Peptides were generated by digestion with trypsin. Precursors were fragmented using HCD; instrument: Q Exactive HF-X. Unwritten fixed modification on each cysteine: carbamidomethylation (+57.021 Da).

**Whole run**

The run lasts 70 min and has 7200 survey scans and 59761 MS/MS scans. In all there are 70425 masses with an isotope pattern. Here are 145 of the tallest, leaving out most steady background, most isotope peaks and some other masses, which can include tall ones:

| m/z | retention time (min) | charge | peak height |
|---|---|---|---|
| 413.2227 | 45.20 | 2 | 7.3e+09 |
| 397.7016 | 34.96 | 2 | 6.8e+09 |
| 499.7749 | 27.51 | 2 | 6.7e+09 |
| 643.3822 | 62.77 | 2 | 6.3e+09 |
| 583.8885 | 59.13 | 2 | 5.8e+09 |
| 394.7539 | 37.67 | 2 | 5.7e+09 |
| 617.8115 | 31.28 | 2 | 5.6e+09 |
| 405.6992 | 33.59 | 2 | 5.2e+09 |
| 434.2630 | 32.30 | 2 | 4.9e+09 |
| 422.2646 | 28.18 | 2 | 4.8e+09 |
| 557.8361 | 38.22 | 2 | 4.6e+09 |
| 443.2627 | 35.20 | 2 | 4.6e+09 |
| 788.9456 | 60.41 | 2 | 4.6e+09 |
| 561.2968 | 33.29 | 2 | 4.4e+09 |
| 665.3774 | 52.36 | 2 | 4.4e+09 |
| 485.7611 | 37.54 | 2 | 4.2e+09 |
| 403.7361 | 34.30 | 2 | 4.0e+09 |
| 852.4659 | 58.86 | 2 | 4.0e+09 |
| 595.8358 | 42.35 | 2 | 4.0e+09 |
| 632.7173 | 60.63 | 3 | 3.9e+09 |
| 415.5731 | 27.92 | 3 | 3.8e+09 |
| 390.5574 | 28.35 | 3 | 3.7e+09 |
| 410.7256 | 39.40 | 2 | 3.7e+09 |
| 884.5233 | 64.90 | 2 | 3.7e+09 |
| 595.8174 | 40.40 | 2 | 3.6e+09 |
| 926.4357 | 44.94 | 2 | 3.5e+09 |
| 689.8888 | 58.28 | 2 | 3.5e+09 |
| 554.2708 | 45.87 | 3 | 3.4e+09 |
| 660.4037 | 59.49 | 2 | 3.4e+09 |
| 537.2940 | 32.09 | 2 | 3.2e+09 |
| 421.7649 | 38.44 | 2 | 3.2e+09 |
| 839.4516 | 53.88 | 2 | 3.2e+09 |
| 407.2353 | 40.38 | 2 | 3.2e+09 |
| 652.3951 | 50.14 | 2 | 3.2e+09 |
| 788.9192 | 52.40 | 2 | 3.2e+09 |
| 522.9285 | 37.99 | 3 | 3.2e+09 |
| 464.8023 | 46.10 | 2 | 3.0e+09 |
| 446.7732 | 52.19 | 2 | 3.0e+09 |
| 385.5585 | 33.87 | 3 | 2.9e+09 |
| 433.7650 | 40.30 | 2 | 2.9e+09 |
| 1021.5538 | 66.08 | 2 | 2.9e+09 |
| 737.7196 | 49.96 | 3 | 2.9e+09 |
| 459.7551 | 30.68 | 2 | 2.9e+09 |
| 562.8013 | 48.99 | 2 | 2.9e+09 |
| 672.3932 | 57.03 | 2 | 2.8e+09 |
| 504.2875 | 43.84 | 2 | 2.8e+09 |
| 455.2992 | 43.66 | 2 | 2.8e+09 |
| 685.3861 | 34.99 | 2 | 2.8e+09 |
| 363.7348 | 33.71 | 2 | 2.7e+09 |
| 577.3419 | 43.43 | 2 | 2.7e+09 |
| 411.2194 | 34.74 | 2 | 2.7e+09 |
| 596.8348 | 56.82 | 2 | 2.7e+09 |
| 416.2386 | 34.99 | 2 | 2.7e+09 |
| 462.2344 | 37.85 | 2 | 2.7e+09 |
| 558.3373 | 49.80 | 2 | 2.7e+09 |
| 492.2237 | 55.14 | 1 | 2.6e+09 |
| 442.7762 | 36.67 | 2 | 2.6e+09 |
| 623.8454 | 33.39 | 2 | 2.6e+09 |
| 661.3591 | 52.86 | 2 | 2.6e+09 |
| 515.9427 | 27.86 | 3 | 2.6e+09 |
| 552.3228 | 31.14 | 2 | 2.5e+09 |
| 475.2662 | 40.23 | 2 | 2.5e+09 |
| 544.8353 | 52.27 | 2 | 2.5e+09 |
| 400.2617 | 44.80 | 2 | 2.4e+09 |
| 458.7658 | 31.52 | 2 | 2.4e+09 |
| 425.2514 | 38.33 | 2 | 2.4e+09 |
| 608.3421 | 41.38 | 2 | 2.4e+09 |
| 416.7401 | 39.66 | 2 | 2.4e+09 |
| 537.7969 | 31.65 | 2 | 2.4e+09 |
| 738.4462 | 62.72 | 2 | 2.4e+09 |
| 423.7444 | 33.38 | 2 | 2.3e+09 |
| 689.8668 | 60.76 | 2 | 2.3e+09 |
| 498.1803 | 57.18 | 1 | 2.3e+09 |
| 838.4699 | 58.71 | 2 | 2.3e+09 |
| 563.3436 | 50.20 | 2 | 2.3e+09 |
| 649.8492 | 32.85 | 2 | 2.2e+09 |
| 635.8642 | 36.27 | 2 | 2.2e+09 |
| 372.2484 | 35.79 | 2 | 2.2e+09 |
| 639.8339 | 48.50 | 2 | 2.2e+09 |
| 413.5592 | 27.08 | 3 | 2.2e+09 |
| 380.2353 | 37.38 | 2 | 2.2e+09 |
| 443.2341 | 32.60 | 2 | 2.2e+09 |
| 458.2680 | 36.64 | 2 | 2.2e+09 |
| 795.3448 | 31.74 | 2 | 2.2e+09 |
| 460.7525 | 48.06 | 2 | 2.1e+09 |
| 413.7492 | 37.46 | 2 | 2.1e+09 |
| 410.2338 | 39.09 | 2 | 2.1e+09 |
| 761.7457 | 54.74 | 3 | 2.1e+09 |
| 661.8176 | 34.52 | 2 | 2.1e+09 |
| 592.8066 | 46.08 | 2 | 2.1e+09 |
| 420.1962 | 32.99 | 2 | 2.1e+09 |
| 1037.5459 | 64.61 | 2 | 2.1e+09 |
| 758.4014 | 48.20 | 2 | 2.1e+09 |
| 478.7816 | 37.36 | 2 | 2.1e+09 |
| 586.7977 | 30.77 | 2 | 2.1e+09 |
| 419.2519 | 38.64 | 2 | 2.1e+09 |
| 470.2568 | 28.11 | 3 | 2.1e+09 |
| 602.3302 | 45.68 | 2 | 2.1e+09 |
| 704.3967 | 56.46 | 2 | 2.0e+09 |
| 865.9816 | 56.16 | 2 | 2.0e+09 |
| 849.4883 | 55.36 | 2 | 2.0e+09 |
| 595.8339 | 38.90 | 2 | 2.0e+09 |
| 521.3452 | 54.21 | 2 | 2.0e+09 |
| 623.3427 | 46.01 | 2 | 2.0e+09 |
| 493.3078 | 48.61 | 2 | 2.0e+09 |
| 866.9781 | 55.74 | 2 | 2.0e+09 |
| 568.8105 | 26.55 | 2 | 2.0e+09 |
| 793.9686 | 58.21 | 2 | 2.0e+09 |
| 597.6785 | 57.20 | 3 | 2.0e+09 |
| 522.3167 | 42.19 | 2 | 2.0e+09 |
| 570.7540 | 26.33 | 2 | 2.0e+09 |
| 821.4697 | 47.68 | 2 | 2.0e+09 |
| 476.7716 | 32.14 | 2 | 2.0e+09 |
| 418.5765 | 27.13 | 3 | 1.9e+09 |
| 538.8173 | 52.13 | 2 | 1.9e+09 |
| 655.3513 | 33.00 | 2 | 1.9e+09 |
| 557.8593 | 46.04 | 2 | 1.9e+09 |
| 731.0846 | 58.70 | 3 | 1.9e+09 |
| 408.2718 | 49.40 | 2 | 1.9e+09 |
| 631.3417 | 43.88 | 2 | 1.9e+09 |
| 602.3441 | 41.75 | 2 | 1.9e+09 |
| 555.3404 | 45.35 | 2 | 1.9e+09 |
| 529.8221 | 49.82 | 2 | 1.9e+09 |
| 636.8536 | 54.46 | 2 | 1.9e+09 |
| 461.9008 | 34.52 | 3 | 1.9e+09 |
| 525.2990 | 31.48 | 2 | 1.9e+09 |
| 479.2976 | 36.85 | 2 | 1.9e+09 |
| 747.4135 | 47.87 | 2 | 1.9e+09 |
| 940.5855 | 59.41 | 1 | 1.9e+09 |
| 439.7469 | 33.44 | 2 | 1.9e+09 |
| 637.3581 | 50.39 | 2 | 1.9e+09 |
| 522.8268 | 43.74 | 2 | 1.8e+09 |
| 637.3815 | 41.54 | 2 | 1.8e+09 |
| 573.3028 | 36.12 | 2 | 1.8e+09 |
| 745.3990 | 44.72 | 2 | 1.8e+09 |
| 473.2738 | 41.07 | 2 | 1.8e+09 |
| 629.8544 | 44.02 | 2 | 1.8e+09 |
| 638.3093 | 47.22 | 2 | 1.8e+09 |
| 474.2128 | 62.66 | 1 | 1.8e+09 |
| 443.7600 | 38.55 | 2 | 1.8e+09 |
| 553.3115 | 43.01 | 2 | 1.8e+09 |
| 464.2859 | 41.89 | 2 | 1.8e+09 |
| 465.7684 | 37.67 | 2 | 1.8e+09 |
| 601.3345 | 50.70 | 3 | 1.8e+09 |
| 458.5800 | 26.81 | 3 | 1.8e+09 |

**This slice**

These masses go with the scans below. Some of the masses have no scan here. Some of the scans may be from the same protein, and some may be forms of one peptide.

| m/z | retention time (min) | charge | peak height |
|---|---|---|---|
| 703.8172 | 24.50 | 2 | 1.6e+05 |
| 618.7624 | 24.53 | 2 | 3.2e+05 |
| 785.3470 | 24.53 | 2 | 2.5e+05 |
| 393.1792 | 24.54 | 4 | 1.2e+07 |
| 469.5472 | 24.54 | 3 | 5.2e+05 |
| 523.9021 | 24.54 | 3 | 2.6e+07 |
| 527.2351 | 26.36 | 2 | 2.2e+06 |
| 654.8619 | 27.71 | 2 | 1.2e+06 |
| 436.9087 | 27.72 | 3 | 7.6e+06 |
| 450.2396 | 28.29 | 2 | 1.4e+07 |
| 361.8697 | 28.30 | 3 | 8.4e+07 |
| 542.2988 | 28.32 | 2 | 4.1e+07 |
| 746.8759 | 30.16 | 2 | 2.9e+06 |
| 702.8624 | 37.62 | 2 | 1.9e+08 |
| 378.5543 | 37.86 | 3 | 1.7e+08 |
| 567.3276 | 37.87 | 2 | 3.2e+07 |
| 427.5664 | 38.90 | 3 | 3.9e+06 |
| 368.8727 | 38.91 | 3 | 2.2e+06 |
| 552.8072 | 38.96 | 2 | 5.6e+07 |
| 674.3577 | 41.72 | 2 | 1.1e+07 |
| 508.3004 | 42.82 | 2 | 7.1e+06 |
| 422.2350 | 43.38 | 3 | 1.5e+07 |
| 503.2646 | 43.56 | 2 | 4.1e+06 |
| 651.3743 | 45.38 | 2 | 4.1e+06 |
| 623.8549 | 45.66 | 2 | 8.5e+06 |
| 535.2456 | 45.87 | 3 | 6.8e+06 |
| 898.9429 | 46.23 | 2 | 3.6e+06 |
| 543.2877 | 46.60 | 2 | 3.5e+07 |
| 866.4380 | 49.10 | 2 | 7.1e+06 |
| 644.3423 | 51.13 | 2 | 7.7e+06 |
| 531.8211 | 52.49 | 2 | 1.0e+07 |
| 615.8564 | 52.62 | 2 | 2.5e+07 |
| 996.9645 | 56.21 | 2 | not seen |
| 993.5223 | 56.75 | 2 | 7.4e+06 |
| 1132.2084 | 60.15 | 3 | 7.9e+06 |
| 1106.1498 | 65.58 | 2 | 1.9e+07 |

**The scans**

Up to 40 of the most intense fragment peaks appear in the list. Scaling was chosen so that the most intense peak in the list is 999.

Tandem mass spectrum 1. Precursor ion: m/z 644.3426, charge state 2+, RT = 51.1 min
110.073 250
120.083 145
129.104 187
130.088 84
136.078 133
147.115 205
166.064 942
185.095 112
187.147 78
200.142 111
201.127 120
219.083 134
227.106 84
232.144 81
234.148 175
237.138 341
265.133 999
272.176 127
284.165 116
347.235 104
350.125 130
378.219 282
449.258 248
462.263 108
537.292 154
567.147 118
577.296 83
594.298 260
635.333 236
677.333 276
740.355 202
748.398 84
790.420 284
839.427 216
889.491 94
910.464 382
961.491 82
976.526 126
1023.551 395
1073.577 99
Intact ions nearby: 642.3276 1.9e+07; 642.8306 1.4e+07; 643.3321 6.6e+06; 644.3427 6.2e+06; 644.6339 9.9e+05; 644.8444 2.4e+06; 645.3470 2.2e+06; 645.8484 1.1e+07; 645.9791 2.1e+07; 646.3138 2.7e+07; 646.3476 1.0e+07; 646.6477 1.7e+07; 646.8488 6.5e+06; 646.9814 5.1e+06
Annotated peaks: 272.18 -> y(2) +PR | 677.33 -> y(5) +FEE | 790.42 -> y(6) +I | 889.49 -> y(7) +V | 976.53 -> y(8) +S | 1073.58 -> y(9) +P | 537.29 -> y(9)(2+) | 284.17 -> a(3) | 635.33 -> prec-18(2+) | 120.08 -> F immonium
Ranking:
1. VDPSVIFEEPR	99%
From: Epoxyqueuosine reductase (queG, A0A1D2KBD5)

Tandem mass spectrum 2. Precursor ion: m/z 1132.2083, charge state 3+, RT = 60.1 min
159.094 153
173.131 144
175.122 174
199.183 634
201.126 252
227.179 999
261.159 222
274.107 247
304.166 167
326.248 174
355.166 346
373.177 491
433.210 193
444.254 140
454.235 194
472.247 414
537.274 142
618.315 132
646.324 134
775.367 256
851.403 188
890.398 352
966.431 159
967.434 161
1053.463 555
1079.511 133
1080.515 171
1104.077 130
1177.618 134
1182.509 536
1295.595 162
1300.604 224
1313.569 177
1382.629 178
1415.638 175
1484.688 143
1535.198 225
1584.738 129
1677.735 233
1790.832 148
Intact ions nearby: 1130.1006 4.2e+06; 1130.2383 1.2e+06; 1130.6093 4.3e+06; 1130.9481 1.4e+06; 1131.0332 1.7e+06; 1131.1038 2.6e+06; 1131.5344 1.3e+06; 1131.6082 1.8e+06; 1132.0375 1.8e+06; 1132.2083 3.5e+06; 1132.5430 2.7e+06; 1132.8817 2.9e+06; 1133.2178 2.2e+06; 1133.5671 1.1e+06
Annotated peaks: 175.12 -> y(1) +R | 304.17 -> y(2) +E | 433.21 -> y(3) +E | 646.32 -> y(5) +NV | 775.37 -> y(6) +E | 890.40 -> y(7) +D | 1053.46 -> y(8) +Y | 1182.51 -> y(9) +E | 1295.60 -> y(10) +L | 1382.63 -> y(11) +S | 1313.57 -> y(21)(2+) | 1535.20 -> y(25)(2+) | 227.18 -> b(2) +LL | 326.25 -> b(3) +V | 199.18 -> a(2) | 173.13 -> internal VT-28 | 201.13 -> internal VT | 444.25 -> internal TTQL | 159.09 -> W immonium
Ranking:
1. LLVTTQLDMLEHEDWSTSLEYDENVEER	90%
From: Septum formation initiator (CNY62_02145, A0A1D2KQ02)
Further peaks fit a co-eluting peptide: GDTVVIDFDGYLDGEQFEGGK [z=2] - 261.16 -> y(3) | 274.11 -> b(3) | 373.18 -> b(4) | 472.25 -> b(5) | 537.27 -> y(5) | 851.40 -> y(8) | 966.43 -> y(9) | 1079.51 -> y(10)

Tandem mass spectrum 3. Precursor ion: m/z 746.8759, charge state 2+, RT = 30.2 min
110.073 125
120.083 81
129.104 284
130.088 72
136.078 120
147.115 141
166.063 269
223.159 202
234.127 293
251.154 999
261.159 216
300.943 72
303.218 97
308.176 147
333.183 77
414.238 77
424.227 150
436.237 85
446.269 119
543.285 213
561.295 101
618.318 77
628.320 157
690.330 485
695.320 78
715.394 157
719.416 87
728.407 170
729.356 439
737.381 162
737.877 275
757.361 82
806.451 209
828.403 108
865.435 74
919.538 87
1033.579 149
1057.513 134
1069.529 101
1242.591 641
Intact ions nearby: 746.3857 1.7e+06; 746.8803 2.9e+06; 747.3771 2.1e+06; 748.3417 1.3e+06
Annotated peaks: 147.12 -> y(1) +K | 261.16 -> y(2) +N | 424.23 -> y(3) +Y | 628.32 -> y(5) +GF | 757.36 -> y(6) +E | 828.40 -> y(7) +A | 1057.51 -> y(9) +TQ | 1242.59 -> y(11) +GQ | 690.33 -> y(12)(2+) +H | 251.15 -> b(2) +LH | 308.18 -> b(3) +G | 436.24 -> b(4) +Q | 865.44 -> b(8) | 1069.53 -> b(10) +GF | 129.10 -> y(1)-18 | 130.09 -> y(1)-17 | 223.16 -> a(2) | 737.88 -> prec-18(2+) | 110.07 -> H immonium | 120.08 -> F immonium | 136.08 -> Y immonium
Ranking:
1. LHGQTQAEGFYNK	99%
From: Putative acetyltransferase (Polyamine degradation) (yyaT, A0A2X0SH31)
Further peaks fit a co-eluting peptide: EGNSANLSTSIDRK [z=2] - 303.22 -> y(2) | 719.42 -> y(6) | 806.45 -> y(7) | 919.54 -> y(8) | 1033.58 -> y(9)

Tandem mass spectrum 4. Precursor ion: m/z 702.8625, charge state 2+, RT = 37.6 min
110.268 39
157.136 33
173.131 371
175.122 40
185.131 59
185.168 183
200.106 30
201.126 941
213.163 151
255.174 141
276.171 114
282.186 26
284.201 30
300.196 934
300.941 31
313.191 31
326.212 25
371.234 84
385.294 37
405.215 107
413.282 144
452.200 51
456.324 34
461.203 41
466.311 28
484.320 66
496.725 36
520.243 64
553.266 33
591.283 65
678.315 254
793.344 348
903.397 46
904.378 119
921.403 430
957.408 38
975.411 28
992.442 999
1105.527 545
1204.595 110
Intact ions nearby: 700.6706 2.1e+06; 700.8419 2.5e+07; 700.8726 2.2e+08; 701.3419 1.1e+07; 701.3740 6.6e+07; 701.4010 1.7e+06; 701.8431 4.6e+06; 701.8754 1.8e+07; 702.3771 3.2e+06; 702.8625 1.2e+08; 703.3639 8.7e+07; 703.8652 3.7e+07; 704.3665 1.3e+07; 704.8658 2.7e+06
Annotated peaks: 175.12 -> y(1) +R | 276.17 -> y(2) +T | 405.22 -> y(3) +E | 520.24 -> y(4) +D | 591.28 -> y(5) +A | 678.32 -> y(6) +S | 793.34 -> y(7) +D | 921.40 -> y(8) +Q | 461.20 -> y(8)(2+) | 992.44 -> y(9) +A | 496.73 -> y(9)(2+) | 1105.53 -> y(10) +I | 553.27 -> y(10)(2+) | 1204.60 -> y(11) +V | 201.13 -> b(2) +SL | 300.20 -> b(3) +V | 413.28 -> b(4) +I | 484.32 -> b(5) +A | 903.40 -> y(8)-18 | 904.38 -> y(8)-17 | 452.20 -> y(8)-18(2+) | 975.41 -> y(9)-17 | 282.19 -> b(3)-18 | 466.31 -> b(5)-18 | 173.13 -> a(2) | 456.32 -> a(5) | 157.14 -> internal IA-28 | 185.13 -> internal IA | 185.17 -> internal LV-28 | 200.11 -> internal AQ | 213.16 -> internal LV | 284.20 -> internal VIA | 313.19 -> internal IAQ
Ranking:
1. SLVIAQDSADETR	99%
From: Septum formation initiator (CNY62_02145, A0A1D2KQ02)

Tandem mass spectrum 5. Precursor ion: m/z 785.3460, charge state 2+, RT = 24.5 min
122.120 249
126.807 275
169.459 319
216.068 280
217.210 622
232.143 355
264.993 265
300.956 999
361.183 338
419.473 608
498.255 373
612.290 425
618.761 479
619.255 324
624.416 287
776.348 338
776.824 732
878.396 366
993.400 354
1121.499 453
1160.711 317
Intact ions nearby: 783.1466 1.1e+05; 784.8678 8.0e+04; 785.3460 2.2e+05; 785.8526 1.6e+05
Annotated peaks: 232.14 -> y(2) +GR | 361.18 -> y(3) +E | 498.26 -> y(4) +H | 612.29 -> y(5) +N | 878.40 -> y(7) +EH | 1121.50 -> y(9) +QD | 618.76 -> y(10)(2+) +D | 776.35 -> prec-18(2+) | 776.82 -> prec-17(2+)
Ranking:
1. YGIDQDEHNHEGR	99%
From: Apurinic/apyrimidinic endonuclease (xth, A0A1D2LXK3)

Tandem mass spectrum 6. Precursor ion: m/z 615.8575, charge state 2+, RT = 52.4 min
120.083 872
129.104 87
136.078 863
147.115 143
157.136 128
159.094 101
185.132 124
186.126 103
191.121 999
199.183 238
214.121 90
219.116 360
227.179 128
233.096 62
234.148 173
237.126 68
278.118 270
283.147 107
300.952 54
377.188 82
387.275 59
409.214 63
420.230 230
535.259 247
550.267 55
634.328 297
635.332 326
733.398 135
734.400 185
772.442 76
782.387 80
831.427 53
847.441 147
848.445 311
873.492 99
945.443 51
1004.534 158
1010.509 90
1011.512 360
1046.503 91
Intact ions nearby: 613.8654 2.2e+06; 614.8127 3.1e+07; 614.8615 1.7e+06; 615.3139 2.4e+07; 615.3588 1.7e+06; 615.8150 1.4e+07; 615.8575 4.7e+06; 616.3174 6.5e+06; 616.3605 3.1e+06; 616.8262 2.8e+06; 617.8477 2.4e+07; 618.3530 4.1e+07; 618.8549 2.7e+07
Annotated peaks: 772.44 -> y(7) | 873.49 -> y(8) +T | 1004.53 -> y(9) +M | 227.18 -> b(2) +LI | 199.18 -> a(2)
Ranking:
1. LIMTGLENIAR	90%
From: Putative acetyltransferase (Polyamine degradation) (yyaT, A0A2X0SH31)

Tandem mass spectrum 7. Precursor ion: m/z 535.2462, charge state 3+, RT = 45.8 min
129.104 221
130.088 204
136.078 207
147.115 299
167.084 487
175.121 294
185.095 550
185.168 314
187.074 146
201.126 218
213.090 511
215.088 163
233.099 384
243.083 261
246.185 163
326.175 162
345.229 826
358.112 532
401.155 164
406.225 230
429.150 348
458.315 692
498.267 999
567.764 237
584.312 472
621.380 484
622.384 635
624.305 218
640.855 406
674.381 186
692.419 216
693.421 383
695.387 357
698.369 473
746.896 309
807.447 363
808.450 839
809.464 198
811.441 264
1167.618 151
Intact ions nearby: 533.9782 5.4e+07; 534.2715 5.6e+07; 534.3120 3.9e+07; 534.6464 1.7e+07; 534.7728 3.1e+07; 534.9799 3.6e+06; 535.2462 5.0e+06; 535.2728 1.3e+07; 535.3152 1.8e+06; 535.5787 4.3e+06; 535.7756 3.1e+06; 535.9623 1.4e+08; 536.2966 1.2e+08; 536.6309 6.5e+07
Annotated peaks: -
Ranking: unassigned

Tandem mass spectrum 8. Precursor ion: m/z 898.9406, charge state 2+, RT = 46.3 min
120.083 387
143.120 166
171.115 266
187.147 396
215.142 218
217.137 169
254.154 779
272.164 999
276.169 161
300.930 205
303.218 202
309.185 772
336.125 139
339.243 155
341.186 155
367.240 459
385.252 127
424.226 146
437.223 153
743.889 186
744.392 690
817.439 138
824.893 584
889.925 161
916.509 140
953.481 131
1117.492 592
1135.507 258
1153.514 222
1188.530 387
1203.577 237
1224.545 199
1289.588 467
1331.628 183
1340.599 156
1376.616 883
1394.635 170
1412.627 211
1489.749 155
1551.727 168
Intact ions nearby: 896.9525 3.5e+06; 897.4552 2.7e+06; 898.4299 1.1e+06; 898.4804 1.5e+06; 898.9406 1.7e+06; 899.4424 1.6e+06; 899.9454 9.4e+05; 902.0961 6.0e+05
Annotated peaks: 303.22 -> y(2) +RK | 217.14 -> a(2) | 120.08 -> F immonium
Ranking:
1. FPGYQSYWNYADRK isolated at M+2	35%
From: Apurinic/apyrimidinic endonuclease (xth, A0A1D2LXK3), if the peptide is right

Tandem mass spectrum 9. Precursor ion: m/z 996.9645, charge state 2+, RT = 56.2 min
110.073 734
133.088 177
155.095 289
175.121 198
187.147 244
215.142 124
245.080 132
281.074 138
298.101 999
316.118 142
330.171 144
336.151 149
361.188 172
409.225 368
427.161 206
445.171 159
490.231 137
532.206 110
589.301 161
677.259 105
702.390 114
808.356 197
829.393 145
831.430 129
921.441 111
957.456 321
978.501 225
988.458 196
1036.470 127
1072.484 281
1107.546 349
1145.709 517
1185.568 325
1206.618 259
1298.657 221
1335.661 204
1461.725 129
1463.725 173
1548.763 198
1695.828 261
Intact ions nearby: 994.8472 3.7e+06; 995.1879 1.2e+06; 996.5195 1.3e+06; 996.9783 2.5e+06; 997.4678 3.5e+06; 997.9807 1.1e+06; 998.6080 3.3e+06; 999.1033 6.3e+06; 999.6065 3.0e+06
Annotated peaks: 175.12 -> y(1) +R | 409.23 -> y(3) +SF | 829.39 -> y(7) | 957.46 -> y(8) +Q | 1072.48 -> y(9) +D | 1185.57 -> y(10) +L | 1298.66 -> y(11) +L | 1461.73 -> y(12) +Y | 1548.76 -> y(13) +S | 1695.83 -> y(14) +F | 298.10 -> b(2) +HC | 445.17 -> b(3) +F | 532.21 -> b(4) +S | 808.36 -> b(6) +YL | 921.44 -> b(7) +L | 1036.47 -> b(8) +D | 427.16 -> b(3)-18 | 677.26 -> b(5)-18 | 988.46 -> prec-17(2+) | 110.07 -> H immonium
Ranking:
1. HCFSYLLDQGFTDSFR	99%
From: Apurinic/apyrimidinic endonuclease (xth, A0A1D2LXK3)
Further peaks fit a co-eluting peptide: TLDEAQEVEFEIVEGER [z=2] - 215.14 -> b(2) | 330.17 -> b(3) | 361.19 -> y(3) | 490.23 -> y(4) | 589.30 -> y(5) | 702.39 -> y(6) | 831.43 -> y(7) | 978.50 -> y(8) | 1107.55 -> y(9) | 1206.62 -> y(10) | 1335.66 -> y(11) | 1463.73 -> y(12)

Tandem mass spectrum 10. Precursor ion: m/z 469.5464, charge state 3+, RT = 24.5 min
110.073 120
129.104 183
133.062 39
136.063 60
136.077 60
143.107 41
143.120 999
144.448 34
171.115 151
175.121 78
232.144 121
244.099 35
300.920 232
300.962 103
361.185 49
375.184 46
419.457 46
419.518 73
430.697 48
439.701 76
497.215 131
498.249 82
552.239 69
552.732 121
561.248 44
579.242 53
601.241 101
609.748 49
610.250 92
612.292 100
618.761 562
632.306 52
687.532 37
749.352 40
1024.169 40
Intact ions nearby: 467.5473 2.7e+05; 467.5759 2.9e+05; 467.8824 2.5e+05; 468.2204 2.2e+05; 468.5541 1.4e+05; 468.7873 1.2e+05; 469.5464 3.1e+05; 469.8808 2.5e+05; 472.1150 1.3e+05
Against scan 5, the neutral mass is about 163.06 Da lighter. The two peak together, so the shorter may have broken off the longer in the ion source. The peaks in common include scan 5's y(2), y(3), y(4), y(5) and y(10)(2+).
Annotated peaks: 175.12 -> y(1) +R | 232.14 -> y(2) +G | 361.19 -> y(3) +E | 498.25 -> y(4) +H | 612.29 -> y(5) +N | 749.35 -> y(6) +H | 375.18 -> y(6)(2+) | 439.70 -> y(7)(2+) +E | 497.22 -> y(8)(2+) +D | 561.25 -> y(9)(2+) +Q | 618.76 -> y(10)(2+) +D | 171.12 -> b(2) +GI | 430.70 -> y(7)-18(2+) | 552.24 -> y(9)-18(2+) | 552.73 -> y(9)-17(2+) | 609.75 -> y(10)-18(2+) | 610.25 -> y(10)-17(2+) | 579.24 -> b(10)-18(2+) | 143.12 -> a(2) | 110.07 -> H immonium
Ranking:
1. GIDQDEHNHEGR	99%
From: Apurinic/apyrimidinic endonuclease (xth, A0A1D2LXK3)

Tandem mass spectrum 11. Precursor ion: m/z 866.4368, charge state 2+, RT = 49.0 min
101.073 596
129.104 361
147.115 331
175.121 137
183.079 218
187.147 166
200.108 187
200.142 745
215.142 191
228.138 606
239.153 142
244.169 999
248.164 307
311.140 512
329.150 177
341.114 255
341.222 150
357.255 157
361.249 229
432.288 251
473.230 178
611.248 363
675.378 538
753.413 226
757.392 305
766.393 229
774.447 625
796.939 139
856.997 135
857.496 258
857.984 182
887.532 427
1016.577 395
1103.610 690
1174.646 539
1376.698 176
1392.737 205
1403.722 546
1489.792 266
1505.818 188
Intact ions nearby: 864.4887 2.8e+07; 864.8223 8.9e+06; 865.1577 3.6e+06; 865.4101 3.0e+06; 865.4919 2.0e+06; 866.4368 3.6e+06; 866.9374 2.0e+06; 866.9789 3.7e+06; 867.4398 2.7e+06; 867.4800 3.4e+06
Annotated peaks: 147.12 -> y(1) +K | 248.16 -> y(2) +T | 361.25 -> y(3) +L | 432.29 -> y(4) +A | 675.38 -> y(6) +NE | 774.45 -> y(7) +V | 887.53 -> y(8) +I | 1016.58 -> y(9) +E | 1103.61 -> y(10) +S | 1174.65 -> y(11) +A | 1403.72 -> y(13) +N(deam)N | 766.39 -> y(14)(2+) +Q | 329.15 -> b(3) +EAQ | 129.10 -> y(1)-18 | 757.39 -> y(14)-18(2+) | 183.08 -> b(2)-18 | 311.14 -> b(3)-18 | 611.25 -> b(6)-18 | 187.15 -> internal LT-28 | 200.11 -> internal AQ | 215.14 -> internal LT | 101.07 -> Q immonium
Ranking:
1. EAQN(deam)NASEIVNEALTK	60%
2. EAQNN(deam)ASEIVNEALTK	40%
The fragments leave the site open.
From: Septum formation initiator (CNY62_02145, A0A1D2KQ02)

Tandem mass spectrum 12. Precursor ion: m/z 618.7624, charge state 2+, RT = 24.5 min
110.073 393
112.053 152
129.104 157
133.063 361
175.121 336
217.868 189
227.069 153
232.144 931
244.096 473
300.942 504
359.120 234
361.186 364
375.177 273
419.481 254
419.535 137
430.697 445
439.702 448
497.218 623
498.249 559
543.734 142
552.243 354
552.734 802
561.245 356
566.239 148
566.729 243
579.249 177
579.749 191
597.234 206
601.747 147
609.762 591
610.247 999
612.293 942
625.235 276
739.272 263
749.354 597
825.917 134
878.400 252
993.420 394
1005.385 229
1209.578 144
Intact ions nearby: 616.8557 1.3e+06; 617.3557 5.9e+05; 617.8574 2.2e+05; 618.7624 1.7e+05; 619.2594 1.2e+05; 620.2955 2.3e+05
Compared with scan 10, the neutral mass is about 170.11 Da lighter. The two peak together, so the shorter may have broken off the longer in the ion source. Shared peaks include scan 10's y(3), y(4), y(5), y(6), y(6)(2+), y(7)(2+), y(8)(2+) and y(9)(2+).
Annotated peaks: 175.12 -> y(1) +R | 232.14 -> y(2) +G | 361.19 -> y(3) +E | 498.25 -> y(4) +H | 612.29 -> y(5) +N | 749.35 -> y(6) +H | 375.18 -> y(6)(2+) | 878.40 -> y(7) +E | 439.70 -> y(7)(2+) | 993.42 -> y(8) +D | 497.22 -> y(8)(2+) | 561.25 -> y(9)(2+) +Q | 244.10 -> b(2) +DQ | 359.12 -> b(3) +D | 625.24 -> b(5) +EH | 739.27 -> b(6) +N | 1005.39 -> b(8) +HE | 430.70 -> y(7)-18(2+) | 552.24 -> y(9)-18(2+) | 552.73 -> y(9)-17(2+) | 227.07 -> b(2)-17 | 597.23 -> a(5) | 609.76 -> prec-18(2+) | 610.25 -> prec-17(2+) | 110.07 -> H immonium
Ranking:
1. DQDEHNHEGR	99%
From: Apurinic/apyrimidinic endonuclease (xth, A0A1D2LXK3)

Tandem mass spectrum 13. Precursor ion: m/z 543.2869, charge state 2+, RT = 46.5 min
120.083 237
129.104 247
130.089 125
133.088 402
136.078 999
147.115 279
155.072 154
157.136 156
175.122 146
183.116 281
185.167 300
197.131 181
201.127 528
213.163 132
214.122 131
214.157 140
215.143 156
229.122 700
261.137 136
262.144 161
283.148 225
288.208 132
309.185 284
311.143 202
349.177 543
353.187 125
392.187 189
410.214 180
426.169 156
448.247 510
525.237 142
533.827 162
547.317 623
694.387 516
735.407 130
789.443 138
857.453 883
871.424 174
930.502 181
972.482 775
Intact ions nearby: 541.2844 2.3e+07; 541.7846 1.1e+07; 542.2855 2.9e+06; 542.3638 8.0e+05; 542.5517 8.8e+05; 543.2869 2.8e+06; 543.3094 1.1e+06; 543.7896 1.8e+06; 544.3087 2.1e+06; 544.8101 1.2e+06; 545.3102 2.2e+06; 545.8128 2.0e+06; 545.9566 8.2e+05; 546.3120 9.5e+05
Annotated peaks: 147.12 -> y(1) +K | 262.14 -> y(2) +D | 349.18 -> y(3) +S | 448.25 -> y(4) +V | 547.32 -> y(5) +V | 694.39 -> y(6) +F | 857.45 -> y(7) +Y | 972.48 -> y(8) +D | 229.12 -> b(2) +ID | 392.19 -> b(3) +Y | 129.10 -> y(1)-18 | 130.09 -> y(1)-17 | 201.13 -> a(2) | 283.15 -> internal YF-28 | 311.14 -> internal YF | 410.21 -> internal YFV | 426.17 -> internal DYF | 120.08 -> F immonium | 136.08 -> Y immonium
Ranking:
1. IDYFVVSDK	99%
From: Apurinic/apyrimidinic endonuclease (xth, A0A1D2LXK3)

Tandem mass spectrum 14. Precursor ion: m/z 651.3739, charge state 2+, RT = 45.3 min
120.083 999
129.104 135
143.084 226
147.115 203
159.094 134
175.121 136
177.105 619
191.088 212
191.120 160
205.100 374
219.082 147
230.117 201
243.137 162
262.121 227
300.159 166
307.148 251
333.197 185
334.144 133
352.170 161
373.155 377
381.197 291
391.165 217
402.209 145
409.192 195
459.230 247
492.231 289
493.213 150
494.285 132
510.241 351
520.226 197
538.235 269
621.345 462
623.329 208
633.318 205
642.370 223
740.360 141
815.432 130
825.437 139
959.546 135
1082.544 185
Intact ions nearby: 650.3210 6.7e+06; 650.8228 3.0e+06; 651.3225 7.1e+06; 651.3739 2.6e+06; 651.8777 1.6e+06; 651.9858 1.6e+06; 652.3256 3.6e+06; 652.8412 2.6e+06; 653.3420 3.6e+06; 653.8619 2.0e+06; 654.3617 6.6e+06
Annotated peaks: 147.12 -> y(1) +K | 333.20 -> y(2) +W | 959.55 -> y(8) | 230.12 -> b(2) +QT | 740.36 -> b(7)-17 | 642.37 -> prec-18(2+) | 159.09 -> W immonium
Ranking:
1. QTLTQQGVLWK	90%
From: Dithiol-disulfide isomerase (BTBSAS_90032, A0A2X0R2K8)

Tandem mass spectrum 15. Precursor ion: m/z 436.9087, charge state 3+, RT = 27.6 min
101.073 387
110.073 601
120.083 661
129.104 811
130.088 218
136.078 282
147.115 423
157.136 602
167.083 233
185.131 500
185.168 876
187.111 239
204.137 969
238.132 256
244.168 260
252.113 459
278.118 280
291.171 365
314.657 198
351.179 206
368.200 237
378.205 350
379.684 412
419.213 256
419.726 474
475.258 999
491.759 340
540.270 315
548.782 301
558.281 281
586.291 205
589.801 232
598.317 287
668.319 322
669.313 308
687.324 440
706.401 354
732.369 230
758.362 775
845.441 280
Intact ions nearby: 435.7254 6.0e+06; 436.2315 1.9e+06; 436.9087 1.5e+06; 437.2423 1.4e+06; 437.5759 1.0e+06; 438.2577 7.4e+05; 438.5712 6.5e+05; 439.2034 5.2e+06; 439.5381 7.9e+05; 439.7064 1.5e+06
Annotated peaks: 147.12 -> y(1) +K | 204.14 -> y(2) +G | 291.17 -> y(3) +S | 378.21 -> y(4) +S | 475.26 -> y(5) +P | 238.13 -> y(5)(2+) | 732.37 -> y(7) +EQ | 491.76 -> y(9)(2+) +HL | 548.78 -> y(10)(2+) +N | 598.32 -> y(11)(2+) +V | 706.40 -> b(6) | 129.10 -> y(1)-18 | 130.09 -> y(1)-17 | 187.11 -> y(2)-17 | 586.29 -> y(6)-17 | 540.27 -> y(10)-17(2+) | 589.80 -> y(11)-17(2+) | 185.17 -> a(2) | 252.11 -> internal NH | 101.07 -> Q immonium | 110.07 -> H immonium
Ranking:
1. LVNHLEQPSSGK	99%
From: Metal ABC transporter ATP-binding protein (CNY62_08075, A0A1D2LXK7)

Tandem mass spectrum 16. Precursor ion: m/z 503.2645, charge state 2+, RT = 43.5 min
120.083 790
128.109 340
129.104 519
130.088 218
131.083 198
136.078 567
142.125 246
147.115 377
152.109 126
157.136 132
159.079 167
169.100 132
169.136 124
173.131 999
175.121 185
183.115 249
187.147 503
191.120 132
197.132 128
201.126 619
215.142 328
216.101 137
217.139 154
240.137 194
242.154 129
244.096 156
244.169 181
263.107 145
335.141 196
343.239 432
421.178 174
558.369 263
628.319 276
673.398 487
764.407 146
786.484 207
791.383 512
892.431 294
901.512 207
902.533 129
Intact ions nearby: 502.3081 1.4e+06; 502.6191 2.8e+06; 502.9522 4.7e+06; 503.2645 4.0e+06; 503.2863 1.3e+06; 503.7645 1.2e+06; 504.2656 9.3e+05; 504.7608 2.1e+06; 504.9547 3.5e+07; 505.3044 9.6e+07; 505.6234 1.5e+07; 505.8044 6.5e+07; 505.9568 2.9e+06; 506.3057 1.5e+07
Annotated peaks: 147.12 -> y(1) +K | 628.32 -> y(5) | 791.38 -> y(6) +Y | 892.43 -> y(7) +T | 215.14 -> b(2) +LT | 129.10 -> y(1)-18 | 130.09 -> y(1)-17 | 197.13 -> b(2)-18 | 187.15 -> a(2) | 335.14 -> internal YGN | 120.08 -> F immonium | 136.08 -> Y immonium
Ranking:
1. LTYGNYFK	99%
From: Dithiol-disulfide isomerase (BTBSAS_90032, A0A2X0R2K8)

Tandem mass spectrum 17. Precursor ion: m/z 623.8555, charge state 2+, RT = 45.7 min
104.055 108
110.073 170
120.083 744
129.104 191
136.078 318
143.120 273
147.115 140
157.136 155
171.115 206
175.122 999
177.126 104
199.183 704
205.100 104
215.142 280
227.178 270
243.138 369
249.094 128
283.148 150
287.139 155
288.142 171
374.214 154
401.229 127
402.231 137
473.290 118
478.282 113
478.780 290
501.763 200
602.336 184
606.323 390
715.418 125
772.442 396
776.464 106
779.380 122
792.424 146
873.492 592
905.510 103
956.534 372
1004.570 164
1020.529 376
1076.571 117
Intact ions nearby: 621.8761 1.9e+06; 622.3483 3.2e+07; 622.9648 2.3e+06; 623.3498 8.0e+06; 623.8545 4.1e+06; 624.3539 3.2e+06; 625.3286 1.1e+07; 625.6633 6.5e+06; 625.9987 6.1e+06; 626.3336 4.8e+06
Against scan 6, this peptide measures about 16.00 Da heavier. Shared peaks include scan 6's b(2), y(7) and y(8). Shifted by that mass: scan 6's y(9) to 1020.53.
Annotated peaks: 175.12 -> y(1) +R | 473.29 -> y(4) +NIA | 602.34 -> y(5) +E | 715.42 -> y(6) +L | 772.44 -> y(7) +G | 873.49 -> y(8) +T | 1020.53 -> y(9) +M(ox) | 227.18 -> b(2) +LI | 374.21 -> b(3) +M(ox) | 956.53 -> y(9)-64 | 501.76 -> y(9)-18(2+) | 199.18 -> a(2) | 143.12 -> internal GL-28 | 171.12 -> internal GL | 215.14 -> internal LE-28 | 243.14 -> internal LE | 249.09 -> internal M(ox)T | 104.06 -> M immonium
Ranking:
1. LIM(ox)TGLENIAR	99%
From: Putative acetyltransferase (Polyamine degradation) (yyaT, A0A2X0SH31)

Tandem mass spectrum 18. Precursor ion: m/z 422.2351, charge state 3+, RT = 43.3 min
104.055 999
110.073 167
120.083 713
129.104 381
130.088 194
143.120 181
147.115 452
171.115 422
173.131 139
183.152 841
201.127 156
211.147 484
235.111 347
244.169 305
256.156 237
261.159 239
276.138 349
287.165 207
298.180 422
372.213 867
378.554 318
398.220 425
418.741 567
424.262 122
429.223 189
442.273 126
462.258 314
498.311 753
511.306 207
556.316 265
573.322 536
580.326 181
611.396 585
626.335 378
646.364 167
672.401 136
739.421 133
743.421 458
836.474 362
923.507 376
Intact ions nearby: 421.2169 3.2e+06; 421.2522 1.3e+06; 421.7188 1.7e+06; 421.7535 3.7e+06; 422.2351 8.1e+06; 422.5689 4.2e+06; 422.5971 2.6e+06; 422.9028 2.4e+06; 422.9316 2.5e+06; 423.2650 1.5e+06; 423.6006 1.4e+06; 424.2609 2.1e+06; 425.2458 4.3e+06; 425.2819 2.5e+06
Annotated peaks: 147.12 -> y(1) +K | 261.16 -> y(2) +N | 398.22 -> y(3) +H | 511.31 -> y(4) +I | 256.16 -> y(4)(2+) | 626.34 -> y(5) +D | 739.42 -> y(6) +L | 836.47 -> y(7) +P | 418.74 -> y(7)(2+) | 923.51 -> y(8) +S | 462.26 -> y(8)(2+) | 378.55 -> y(10)(3+) +PL | 429.22 -> b(4) | 129.10 -> y(1)-18 | 130.09 -> y(1)-17 | 298.18 -> internal PLS | 104.06 -> M immonium | 110.07 -> H immonium
Ranking:
1. MPLSPLDIHNK	99%
From: Septum formation initiator (CNY62_02145, A0A1D2KQ02)
Further peaks fit a co-eluting peptide: RLIDIVNPTPK [z=3] - 244.17 -> y(2) | 442.27 -> y(4) | 498.31 -> b(4) | 556.32 -> y(5) | 611.40 -> b(5)

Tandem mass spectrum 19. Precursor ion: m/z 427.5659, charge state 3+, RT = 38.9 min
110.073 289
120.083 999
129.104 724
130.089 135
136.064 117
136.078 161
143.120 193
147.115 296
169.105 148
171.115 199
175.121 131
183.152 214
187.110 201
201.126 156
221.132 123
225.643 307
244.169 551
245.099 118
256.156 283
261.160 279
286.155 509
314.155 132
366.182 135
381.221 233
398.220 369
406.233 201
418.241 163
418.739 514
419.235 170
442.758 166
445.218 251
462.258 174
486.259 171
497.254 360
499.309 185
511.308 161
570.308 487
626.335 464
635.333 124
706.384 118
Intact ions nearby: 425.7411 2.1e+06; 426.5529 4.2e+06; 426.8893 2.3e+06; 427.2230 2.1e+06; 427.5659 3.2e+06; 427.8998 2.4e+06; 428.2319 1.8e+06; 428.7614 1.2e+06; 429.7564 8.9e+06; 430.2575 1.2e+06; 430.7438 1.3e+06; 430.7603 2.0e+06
Against scan 18, this peptide measures about 15.99 Da heavier. Recurring here: that scan's y(1), y(2), y(3), y(4), y(4)(2+), y(5), y(7)(2+) and y(8)(2+). Moved by the same mass: that scan's b(4) to 445.22.
Annotated peaks: 147.12 -> y(1) +K | 261.16 -> y(2) +N | 398.22 -> y(3) +H | 511.31 -> y(4) +I | 256.16 -> y(4)(2+) | 626.34 -> y(5) +D | 418.74 -> y(7)(2+) +PL | 462.26 -> y(8)(2+) +S | 245.10 -> b(2) +M(ox)P | 445.22 -> b(4) +LS | 129.10 -> y(1)-18 | 130.09 -> y(1)-17 | 381.22 -> b(4)-64 | 706.38 -> b(7)-64 | 406.23 -> prec-64(3+) | 366.18 -> internal DIH | 110.07 -> H immonium
Ranking:
1. M(ox)PLSPLDIHNK	99%
From: Septum formation initiator (CNY62_02145, A0A1D2KQ02)

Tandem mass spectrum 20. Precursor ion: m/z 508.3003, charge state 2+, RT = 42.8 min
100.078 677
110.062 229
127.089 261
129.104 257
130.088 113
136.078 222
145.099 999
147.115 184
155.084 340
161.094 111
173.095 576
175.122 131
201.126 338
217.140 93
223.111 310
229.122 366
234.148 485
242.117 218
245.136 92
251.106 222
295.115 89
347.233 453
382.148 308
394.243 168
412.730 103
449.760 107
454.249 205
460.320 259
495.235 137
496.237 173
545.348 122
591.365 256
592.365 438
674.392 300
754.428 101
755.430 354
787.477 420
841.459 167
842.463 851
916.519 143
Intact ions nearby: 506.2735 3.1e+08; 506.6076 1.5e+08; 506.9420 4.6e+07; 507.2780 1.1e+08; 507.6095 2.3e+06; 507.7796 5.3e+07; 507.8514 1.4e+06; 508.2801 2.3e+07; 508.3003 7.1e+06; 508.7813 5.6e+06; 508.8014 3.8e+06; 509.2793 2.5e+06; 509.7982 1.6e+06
Annotated peaks: 175.12 -> y(1) +R | 545.35 -> y(4) +ELK | 674.39 -> y(5) +E | 787.48 -> y(6) +I | 394.24 -> y(6)(2+) | 916.52 -> y(7) +E | 229.12 -> b(2) +VE | 449.76 -> y(7)-18(2+) | 412.73 -> b(7)-17(2+) | 201.13 -> a(2)
Ranking:
1. VEIEELKR	99%
From: Septum formation initiator (CNY62_02145, A0A1D2KQ02)

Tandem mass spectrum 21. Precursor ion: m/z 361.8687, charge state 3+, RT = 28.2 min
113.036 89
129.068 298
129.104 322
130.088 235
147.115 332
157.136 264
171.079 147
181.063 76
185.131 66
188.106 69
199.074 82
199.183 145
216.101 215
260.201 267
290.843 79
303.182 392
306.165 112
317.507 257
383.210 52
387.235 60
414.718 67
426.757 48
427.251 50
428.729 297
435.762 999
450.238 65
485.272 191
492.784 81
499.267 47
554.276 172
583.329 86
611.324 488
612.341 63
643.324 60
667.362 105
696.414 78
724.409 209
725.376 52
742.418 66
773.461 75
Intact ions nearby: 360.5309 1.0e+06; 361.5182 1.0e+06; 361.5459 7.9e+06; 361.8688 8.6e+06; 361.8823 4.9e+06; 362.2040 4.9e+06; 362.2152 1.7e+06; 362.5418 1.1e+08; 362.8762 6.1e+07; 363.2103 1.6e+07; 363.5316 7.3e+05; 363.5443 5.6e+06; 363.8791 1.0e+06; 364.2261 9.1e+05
Annotated peaks: 147.12 -> y(1) +K | 499.27 -> y(4) +HTN | 414.72 -> y(7)(2+) +SEL | 450.24 -> y(8)(2+) +A | 185.13 -> b(2) +AL | 129.10 -> y(1)-18 | 130.09 -> y(1)-17 | 157.14 -> a(2)
Ranking:
1. ALASELHTNK	99%
From: Septum formation initiator (CNY62_02145, A0A1D2KQ02)

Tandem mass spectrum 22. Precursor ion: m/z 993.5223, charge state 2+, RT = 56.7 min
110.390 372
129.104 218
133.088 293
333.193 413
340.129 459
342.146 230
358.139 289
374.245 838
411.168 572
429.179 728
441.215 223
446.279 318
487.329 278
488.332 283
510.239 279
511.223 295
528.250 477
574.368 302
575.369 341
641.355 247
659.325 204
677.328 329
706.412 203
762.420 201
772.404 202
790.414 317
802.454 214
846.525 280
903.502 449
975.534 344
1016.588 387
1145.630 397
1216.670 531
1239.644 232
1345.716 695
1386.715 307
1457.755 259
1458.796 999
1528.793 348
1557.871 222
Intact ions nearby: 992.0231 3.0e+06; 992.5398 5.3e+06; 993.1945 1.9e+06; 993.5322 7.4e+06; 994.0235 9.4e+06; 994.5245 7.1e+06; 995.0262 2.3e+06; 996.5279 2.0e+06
Annotated peaks: 333.19 -> y(3) +ASR | 446.28 -> y(4) +I | 802.45 -> y(7) +NEI | 903.50 -> y(8) +T | 1016.59 -> y(9) +L | 1145.63 -> y(10) +E | 1216.67 -> y(11) +A | 1345.72 -> y(12) +E | 1458.80 -> y(13) +I | 1557.87 -> y(14) +V | 358.14 -> b(3) +ENN | 429.18 -> b(4) +A | 528.25 -> b(5) +V | 340.13 -> b(3)-18 | 411.17 -> b(4)-18 | 510.24 -> b(5)-18 | 511.22 -> b(5)-17
Ranking:
1. ENNAVIEAELTNEIIASR	99%
From: TM2 domain-containing protein (CNY62_07300, A0A1D2KJI8)
Further peaks fit a co-eluting peptide: TGNSVAAFDDYPVLAYGVK [z=2] - 846.53 -> y(8) | 1239.64 -> y(11) | 1386.72 -> y(12) | 1457.76 -> y(13) | 1528.79 -> y(14)

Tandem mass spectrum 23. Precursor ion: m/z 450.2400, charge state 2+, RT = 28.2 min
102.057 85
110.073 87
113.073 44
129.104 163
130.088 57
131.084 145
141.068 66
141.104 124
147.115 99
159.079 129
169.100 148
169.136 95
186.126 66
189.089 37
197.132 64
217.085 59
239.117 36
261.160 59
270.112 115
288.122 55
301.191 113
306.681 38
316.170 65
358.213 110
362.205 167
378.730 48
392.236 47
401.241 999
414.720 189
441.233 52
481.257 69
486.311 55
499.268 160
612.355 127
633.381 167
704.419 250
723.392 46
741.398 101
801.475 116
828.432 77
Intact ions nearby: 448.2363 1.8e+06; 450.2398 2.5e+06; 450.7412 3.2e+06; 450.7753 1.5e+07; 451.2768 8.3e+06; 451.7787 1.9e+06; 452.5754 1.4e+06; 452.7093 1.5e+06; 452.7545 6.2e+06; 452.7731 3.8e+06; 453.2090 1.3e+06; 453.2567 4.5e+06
Against scan 21, the neutral mass is about 184.12 Da lighter. The two peak together, so the shorter may have broken off the longer in the ion source. Recurring here: scan 21's y(1), y(4) and y(7)(2+).
Annotated peaks: 147.12 -> y(1) +K | 261.16 -> y(2) +N | 362.21 -> y(3) +T | 499.27 -> y(4) +H | 612.36 -> y(5) +L | 306.68 -> y(5)(2+) | 741.40 -> y(6) +E | 828.43 -> y(7) +S | 414.72 -> y(7)(2+) | 159.08 -> b(2) +AS | 288.12 -> b(3) +E | 129.10 -> y(1)-18 | 130.09 -> y(1)-17 | 481.26 -> y(4)-18 | 723.39 -> y(6)-18 | 141.07 -> b(2)-18 | 270.11 -> b(3)-18 | 131.08 -> a(2) | 441.23 -> prec-18(2+) | 102.06 -> E immonium | 110.07 -> H immonium
Ranking:
1. ASELHTNK	99%
From: Septum formation initiator (CNY62_02145, A0A1D2KQ02)

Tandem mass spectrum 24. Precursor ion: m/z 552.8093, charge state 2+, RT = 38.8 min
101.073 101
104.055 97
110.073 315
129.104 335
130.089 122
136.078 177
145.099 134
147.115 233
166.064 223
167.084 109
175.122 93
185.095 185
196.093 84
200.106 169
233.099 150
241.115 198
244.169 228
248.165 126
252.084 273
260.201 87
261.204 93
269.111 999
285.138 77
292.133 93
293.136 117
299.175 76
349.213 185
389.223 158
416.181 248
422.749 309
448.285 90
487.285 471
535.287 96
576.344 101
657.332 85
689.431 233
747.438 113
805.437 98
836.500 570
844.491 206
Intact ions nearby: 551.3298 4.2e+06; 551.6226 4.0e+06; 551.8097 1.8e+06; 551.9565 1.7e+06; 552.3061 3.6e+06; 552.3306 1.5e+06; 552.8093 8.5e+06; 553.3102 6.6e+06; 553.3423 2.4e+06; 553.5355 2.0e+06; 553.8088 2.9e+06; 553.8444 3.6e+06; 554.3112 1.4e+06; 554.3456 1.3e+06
Annotated peaks: 147.12 -> y(1) +K | 248.17 -> y(2) +T | 349.21 -> y(3) +T | 448.29 -> y(4) +V | 576.34 -> y(5) +Q | 689.43 -> y(6) +I | 836.50 -> y(7) +F | 487.29 -> y(8)(2+) +H | 269.11 -> b(2) +MH | 416.18 -> b(3) +F | 657.33 -> b(5) +IQ | 129.10 -> y(1)-18 | 130.09 -> y(1)-17 | 241.12 -> a(2) | 285.14 -> internal HF | 389.22 -> internal FIQ | 101.07 -> Q immonium | 104.06 -> M immonium | 110.07 -> H immonium
Ranking:
1. MHFIQVTTK	90%
From: Putative acetyltransferase (Polyamine degradation) (yyaT, A0A2X0SH31)

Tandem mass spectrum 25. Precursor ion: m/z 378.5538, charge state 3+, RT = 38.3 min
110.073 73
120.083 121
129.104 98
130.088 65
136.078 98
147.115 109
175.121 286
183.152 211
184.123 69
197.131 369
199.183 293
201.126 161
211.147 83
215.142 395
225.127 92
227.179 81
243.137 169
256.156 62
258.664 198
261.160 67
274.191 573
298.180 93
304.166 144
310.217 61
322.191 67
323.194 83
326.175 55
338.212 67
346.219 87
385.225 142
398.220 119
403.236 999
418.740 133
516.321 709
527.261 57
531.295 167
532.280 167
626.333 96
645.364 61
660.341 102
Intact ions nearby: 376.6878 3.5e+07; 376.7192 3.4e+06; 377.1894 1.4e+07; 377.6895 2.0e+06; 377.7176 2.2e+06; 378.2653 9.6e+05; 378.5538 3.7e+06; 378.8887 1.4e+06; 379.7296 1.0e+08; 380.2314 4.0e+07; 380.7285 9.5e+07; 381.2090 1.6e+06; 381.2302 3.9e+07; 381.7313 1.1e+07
Compared with scan 18, this peptide measures about 131.04 Da lighter. Recurring here: scan 18's y(1), y(2), y(3), y(4)(2+), y(5) and y(7)(2+). Moved by the same mass: that scan's b(4) to 298.18 (b(3) here).
Annotated peaks: 147.12 -> y(1) +K | 261.16 -> y(2) +N | 398.22 -> y(3) +H | 256.16 -> y(4)(2+) +I | 626.33 -> y(5) +D | 418.74 -> y(7)(2+) +PL | 211.15 -> b(2) +PL | 298.18 -> b(3) +S | 129.10 -> y(1)-18 | 130.09 -> y(1)-17 | 183.15 -> a(2) | 110.07 -> H immonium
Ranking:
1. PLSPLDIHNK	99%
From: Septum formation initiator (CNY62_02145, A0A1D2KQ02)

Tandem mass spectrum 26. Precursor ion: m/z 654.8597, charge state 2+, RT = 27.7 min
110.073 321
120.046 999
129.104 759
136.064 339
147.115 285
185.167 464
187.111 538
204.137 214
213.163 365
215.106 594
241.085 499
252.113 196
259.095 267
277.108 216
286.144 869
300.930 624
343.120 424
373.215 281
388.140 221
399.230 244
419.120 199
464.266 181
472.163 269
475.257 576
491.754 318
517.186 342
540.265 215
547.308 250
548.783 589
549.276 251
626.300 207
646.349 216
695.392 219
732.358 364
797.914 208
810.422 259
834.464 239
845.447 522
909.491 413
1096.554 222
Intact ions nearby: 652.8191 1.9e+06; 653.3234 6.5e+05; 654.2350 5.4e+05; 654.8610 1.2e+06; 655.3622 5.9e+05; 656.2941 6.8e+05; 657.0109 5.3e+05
Same neutral mass as scan 15, at another charge and at about the same time. Recurring here: that scan's y(1), y(2), y(5), y(7), y(9)(2+) and y(10)(2+).
Annotated peaks: 147.12 -> y(1) +K | 204.14 -> y(2) +G | 475.26 -> y(5) +PSS | 732.36 -> y(7) +EQ | 845.45 -> y(8) +L | 491.75 -> y(9)(2+) +H | 1096.55 -> y(10) +N | 548.78 -> y(10)(2+) | 213.16 -> b(2) +LV | 464.27 -> b(4) +NH | 834.46 -> b(7) +LEQ | 129.10 -> y(1)-18 | 187.11 -> y(2)-17 | 540.27 -> y(10)-17(2+) | 185.17 -> a(2) | 646.35 -> prec-17(2+) | 110.07 -> H immonium
Ranking:
1. LVNHLEQPSSGK	99%
From: Metal ABC transporter ATP-binding protein (CNY62_08075, A0A1D2LXK7)

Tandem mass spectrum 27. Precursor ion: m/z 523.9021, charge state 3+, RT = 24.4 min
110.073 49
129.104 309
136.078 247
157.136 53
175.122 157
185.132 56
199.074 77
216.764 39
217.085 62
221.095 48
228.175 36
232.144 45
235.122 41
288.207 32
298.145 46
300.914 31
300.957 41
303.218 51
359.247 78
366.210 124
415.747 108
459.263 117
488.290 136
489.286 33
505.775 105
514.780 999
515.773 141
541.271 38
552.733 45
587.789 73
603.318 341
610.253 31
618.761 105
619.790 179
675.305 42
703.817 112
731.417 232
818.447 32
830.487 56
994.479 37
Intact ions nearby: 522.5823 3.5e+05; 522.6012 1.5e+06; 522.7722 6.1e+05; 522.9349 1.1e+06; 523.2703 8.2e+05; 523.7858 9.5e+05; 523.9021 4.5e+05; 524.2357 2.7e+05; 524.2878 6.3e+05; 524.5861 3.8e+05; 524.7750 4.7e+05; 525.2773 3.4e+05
Compared with scan 10, the neutral mass is about 163.07 Da heavier. The two peak together, so the shorter may have broken off the longer in the ion source. Shared peaks include scan 10's y(1), y(2) and y(10)(2+).
Annotated peaks: 175.12 -> y(1) +R | 232.14 -> y(2) +G | 618.76 -> y(10)(2+) | 675.31 -> y(11)(2+) +I | 703.82 -> y(12)(2+) +G | 221.10 -> b(2) +YG | 552.73 -> y(9)-17(2+) | 610.25 -> y(10)-17(2+) | 110.07 -> H immonium | 136.08 -> Y immonium
Ranking:
1. YGIDQDEHNHEGR	90%
From: Apurinic/apyrimidinic endonuclease (xth, A0A1D2LXK3)

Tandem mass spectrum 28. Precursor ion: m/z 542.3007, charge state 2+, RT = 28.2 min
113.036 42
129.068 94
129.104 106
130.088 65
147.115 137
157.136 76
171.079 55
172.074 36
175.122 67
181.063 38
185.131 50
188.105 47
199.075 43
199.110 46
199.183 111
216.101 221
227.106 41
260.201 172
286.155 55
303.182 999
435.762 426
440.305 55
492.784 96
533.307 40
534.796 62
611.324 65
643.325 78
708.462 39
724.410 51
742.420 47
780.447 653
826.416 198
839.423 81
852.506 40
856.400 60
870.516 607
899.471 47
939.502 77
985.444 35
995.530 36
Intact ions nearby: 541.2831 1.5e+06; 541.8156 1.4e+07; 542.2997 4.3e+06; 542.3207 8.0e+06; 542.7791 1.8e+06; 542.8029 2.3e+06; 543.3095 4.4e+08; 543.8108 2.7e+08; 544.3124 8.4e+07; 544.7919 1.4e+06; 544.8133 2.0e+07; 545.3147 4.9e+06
Annotated peaks: 147.12 -> y(1) +K | 899.47 -> y(8) | 185.13 -> b(2) +AL | 130.09 -> y(1)-17 | 995.53 -> y(9)-17 | 157.14 -> a(2)
Ranking:
1. ALASELHTNK	60%
From: Septum formation initiator (CNY62_02145, A0A1D2KQ02), if the peptide is right

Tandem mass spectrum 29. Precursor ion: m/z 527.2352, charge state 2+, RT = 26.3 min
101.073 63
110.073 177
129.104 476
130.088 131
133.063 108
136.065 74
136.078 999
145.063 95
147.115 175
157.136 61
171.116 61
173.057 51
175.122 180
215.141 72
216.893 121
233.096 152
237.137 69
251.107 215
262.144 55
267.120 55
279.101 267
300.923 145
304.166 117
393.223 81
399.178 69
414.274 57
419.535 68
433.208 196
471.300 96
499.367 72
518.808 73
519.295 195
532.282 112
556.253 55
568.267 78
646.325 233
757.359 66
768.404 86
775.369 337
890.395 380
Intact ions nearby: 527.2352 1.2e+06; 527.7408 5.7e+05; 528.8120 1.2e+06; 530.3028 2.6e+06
Against scan 2, the neutral mass is about 2341.15 Da lighter. Recurring here: scan 2's y(1), y(2), y(3), y(5), y(6) and y(7).
Annotated peaks: 175.12 -> y(1) +R | 304.17 -> y(2) +E | 433.21 -> y(3) +E | 532.28 -> y(4) +V | 646.33 -> y(5) +N | 775.37 -> y(6) +E | 890.40 -> y(7) +D | 279.10 -> b(2) +YD | 757.36 -> y(6)-18 | 251.11 -> a(2) | 136.08 -> Y immonium
Ranking:
1. YDENVEER	99%
From: Septum formation initiator (CNY62_02145, A0A1D2KQ02)

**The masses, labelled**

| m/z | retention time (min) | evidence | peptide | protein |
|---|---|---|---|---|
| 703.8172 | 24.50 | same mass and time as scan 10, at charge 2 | GIDQDEHNHEGR | xth |
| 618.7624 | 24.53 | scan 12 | DQDEHNHEGR | xth |
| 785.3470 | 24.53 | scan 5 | YGIDQDEHNHEGR | xth |
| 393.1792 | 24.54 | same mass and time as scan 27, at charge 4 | YGIDQDEHNHEGR | xth |
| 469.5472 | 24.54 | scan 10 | GIDQDEHNHEGR | xth |
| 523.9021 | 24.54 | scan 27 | YGIDQDEHNHEGR | xth |
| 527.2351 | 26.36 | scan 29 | YDENVEER | Septum formation initiator (A0A1D2KQ02) |
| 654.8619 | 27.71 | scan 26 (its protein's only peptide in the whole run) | LVNHLEQPSSGK | Metal ABC transporter ATP-binding protein (A0A1D2LXK7) (rests on one peptide) |
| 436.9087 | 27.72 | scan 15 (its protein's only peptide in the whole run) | LVNHLEQPSSGK | Metal ABC transporter ATP-binding protein (A0A1D2LXK7) (rests on one peptide) |
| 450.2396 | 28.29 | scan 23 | ASELHTNK | Septum formation initiator (A0A1D2KQ02) |
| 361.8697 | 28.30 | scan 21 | ALASELHTNK | Septum formation initiator (A0A1D2KQ02) |
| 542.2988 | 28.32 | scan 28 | ALASELHTNK (uncertain) | Septum formation initiator (A0A1D2KQ02), if the peptide is right |
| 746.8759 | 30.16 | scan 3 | LHGQTQAEGFYNK | yyaT |
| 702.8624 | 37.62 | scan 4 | SLVIAQDSADETR | Septum formation initiator (A0A1D2KQ02) |
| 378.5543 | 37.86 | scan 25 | PLSPLDIHNK | Septum formation initiator (A0A1D2KQ02) |
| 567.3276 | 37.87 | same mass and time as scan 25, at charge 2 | PLSPLDIHNK | Septum formation initiator (A0A1D2KQ02) |
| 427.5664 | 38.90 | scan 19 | M(ox)PLSPLDIHNK | Septum formation initiator (A0A1D2KQ02) |
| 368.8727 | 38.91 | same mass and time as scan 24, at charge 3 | MHFIQVTTK | yyaT |
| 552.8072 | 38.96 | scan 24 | MHFIQVTTK | yyaT |
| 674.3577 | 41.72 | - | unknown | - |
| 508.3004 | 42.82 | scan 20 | VEIEELKR | Septum formation initiator (A0A1D2KQ02) |
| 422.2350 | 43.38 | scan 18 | MPLSPLDIHNK | Septum formation initiator (A0A1D2KQ02) |
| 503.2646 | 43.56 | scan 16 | LTYGNYFK | Dithiol-disulfide isomerase (A0A2X0R2K8) |
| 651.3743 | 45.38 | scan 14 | QTLTQQGVLWK | Dithiol-disulfide isomerase (A0A2X0R2K8) |
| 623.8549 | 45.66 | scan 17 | LIM(ox)TGLENIAR | yyaT |
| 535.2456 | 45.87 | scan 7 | unknown | - |
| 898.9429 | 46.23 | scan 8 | FPGYQSYWNYADRK isolated at M+2 (only a guess) | xth, if the peptide is right |
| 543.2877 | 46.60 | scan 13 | IDYFVVSDK | xth |
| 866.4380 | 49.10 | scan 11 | EAQN(deam)NASEIVNEALTK (site uncertain) | Septum formation initiator (A0A1D2KQ02) |
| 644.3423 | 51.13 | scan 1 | VDPSVIFEEPR | queG |
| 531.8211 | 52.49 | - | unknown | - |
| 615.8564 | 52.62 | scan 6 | LIMTGLENIAR | yyaT |
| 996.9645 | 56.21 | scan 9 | HCFSYLLDQGFTDSFR | xth |
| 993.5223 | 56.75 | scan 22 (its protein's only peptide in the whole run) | ENNAVIEAELTNEIIASR | TM2 domain-containing protein (A0A1D2KJI8) (rests on one peptide) |
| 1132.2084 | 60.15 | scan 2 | LLVTTQLDMLEHEDWSTSLEYDENVEER | Septum formation initiator (A0A1D2KQ02) |
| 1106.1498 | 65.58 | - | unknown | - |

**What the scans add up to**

- Scans 2, 4, 11, 18, 19, 20, 21, 23, 25 and 29: 9 peptides of Septum formation initiator (CNY62_02145, A0A1D2KQ02). These scans cover residues 1-11, 45-54, 70-82, 95-110, 116-123 and 134-161 of its 200 residues. Scan 28 may belong here too.
- Scans 3, 6, 17 and 24: 3 peptides of Putative acetyltransferase (Polyamine degradation) (yyaT, A0A2X0SH31). These scans cover residues 1-9, 88-98 and 107-119 of its 143 residues.
- Scans 5, 9, 10, 12, 13 and 27: 5 peptides of Apurinic/apyrimidinic endonuclease (xth, A0A1D2LXK3). These scans cover residues 78-90, 172-187 and 215-223 of its 251 residues. Scan 8 may belong here too.
- Scans 14 and 16: 2 peptides of Dithiol-disulfide isomerase (BTBSAS_90032, A0A2X0R2K8). These scans cover residues 44-51 and 241-251 of its 260 residues.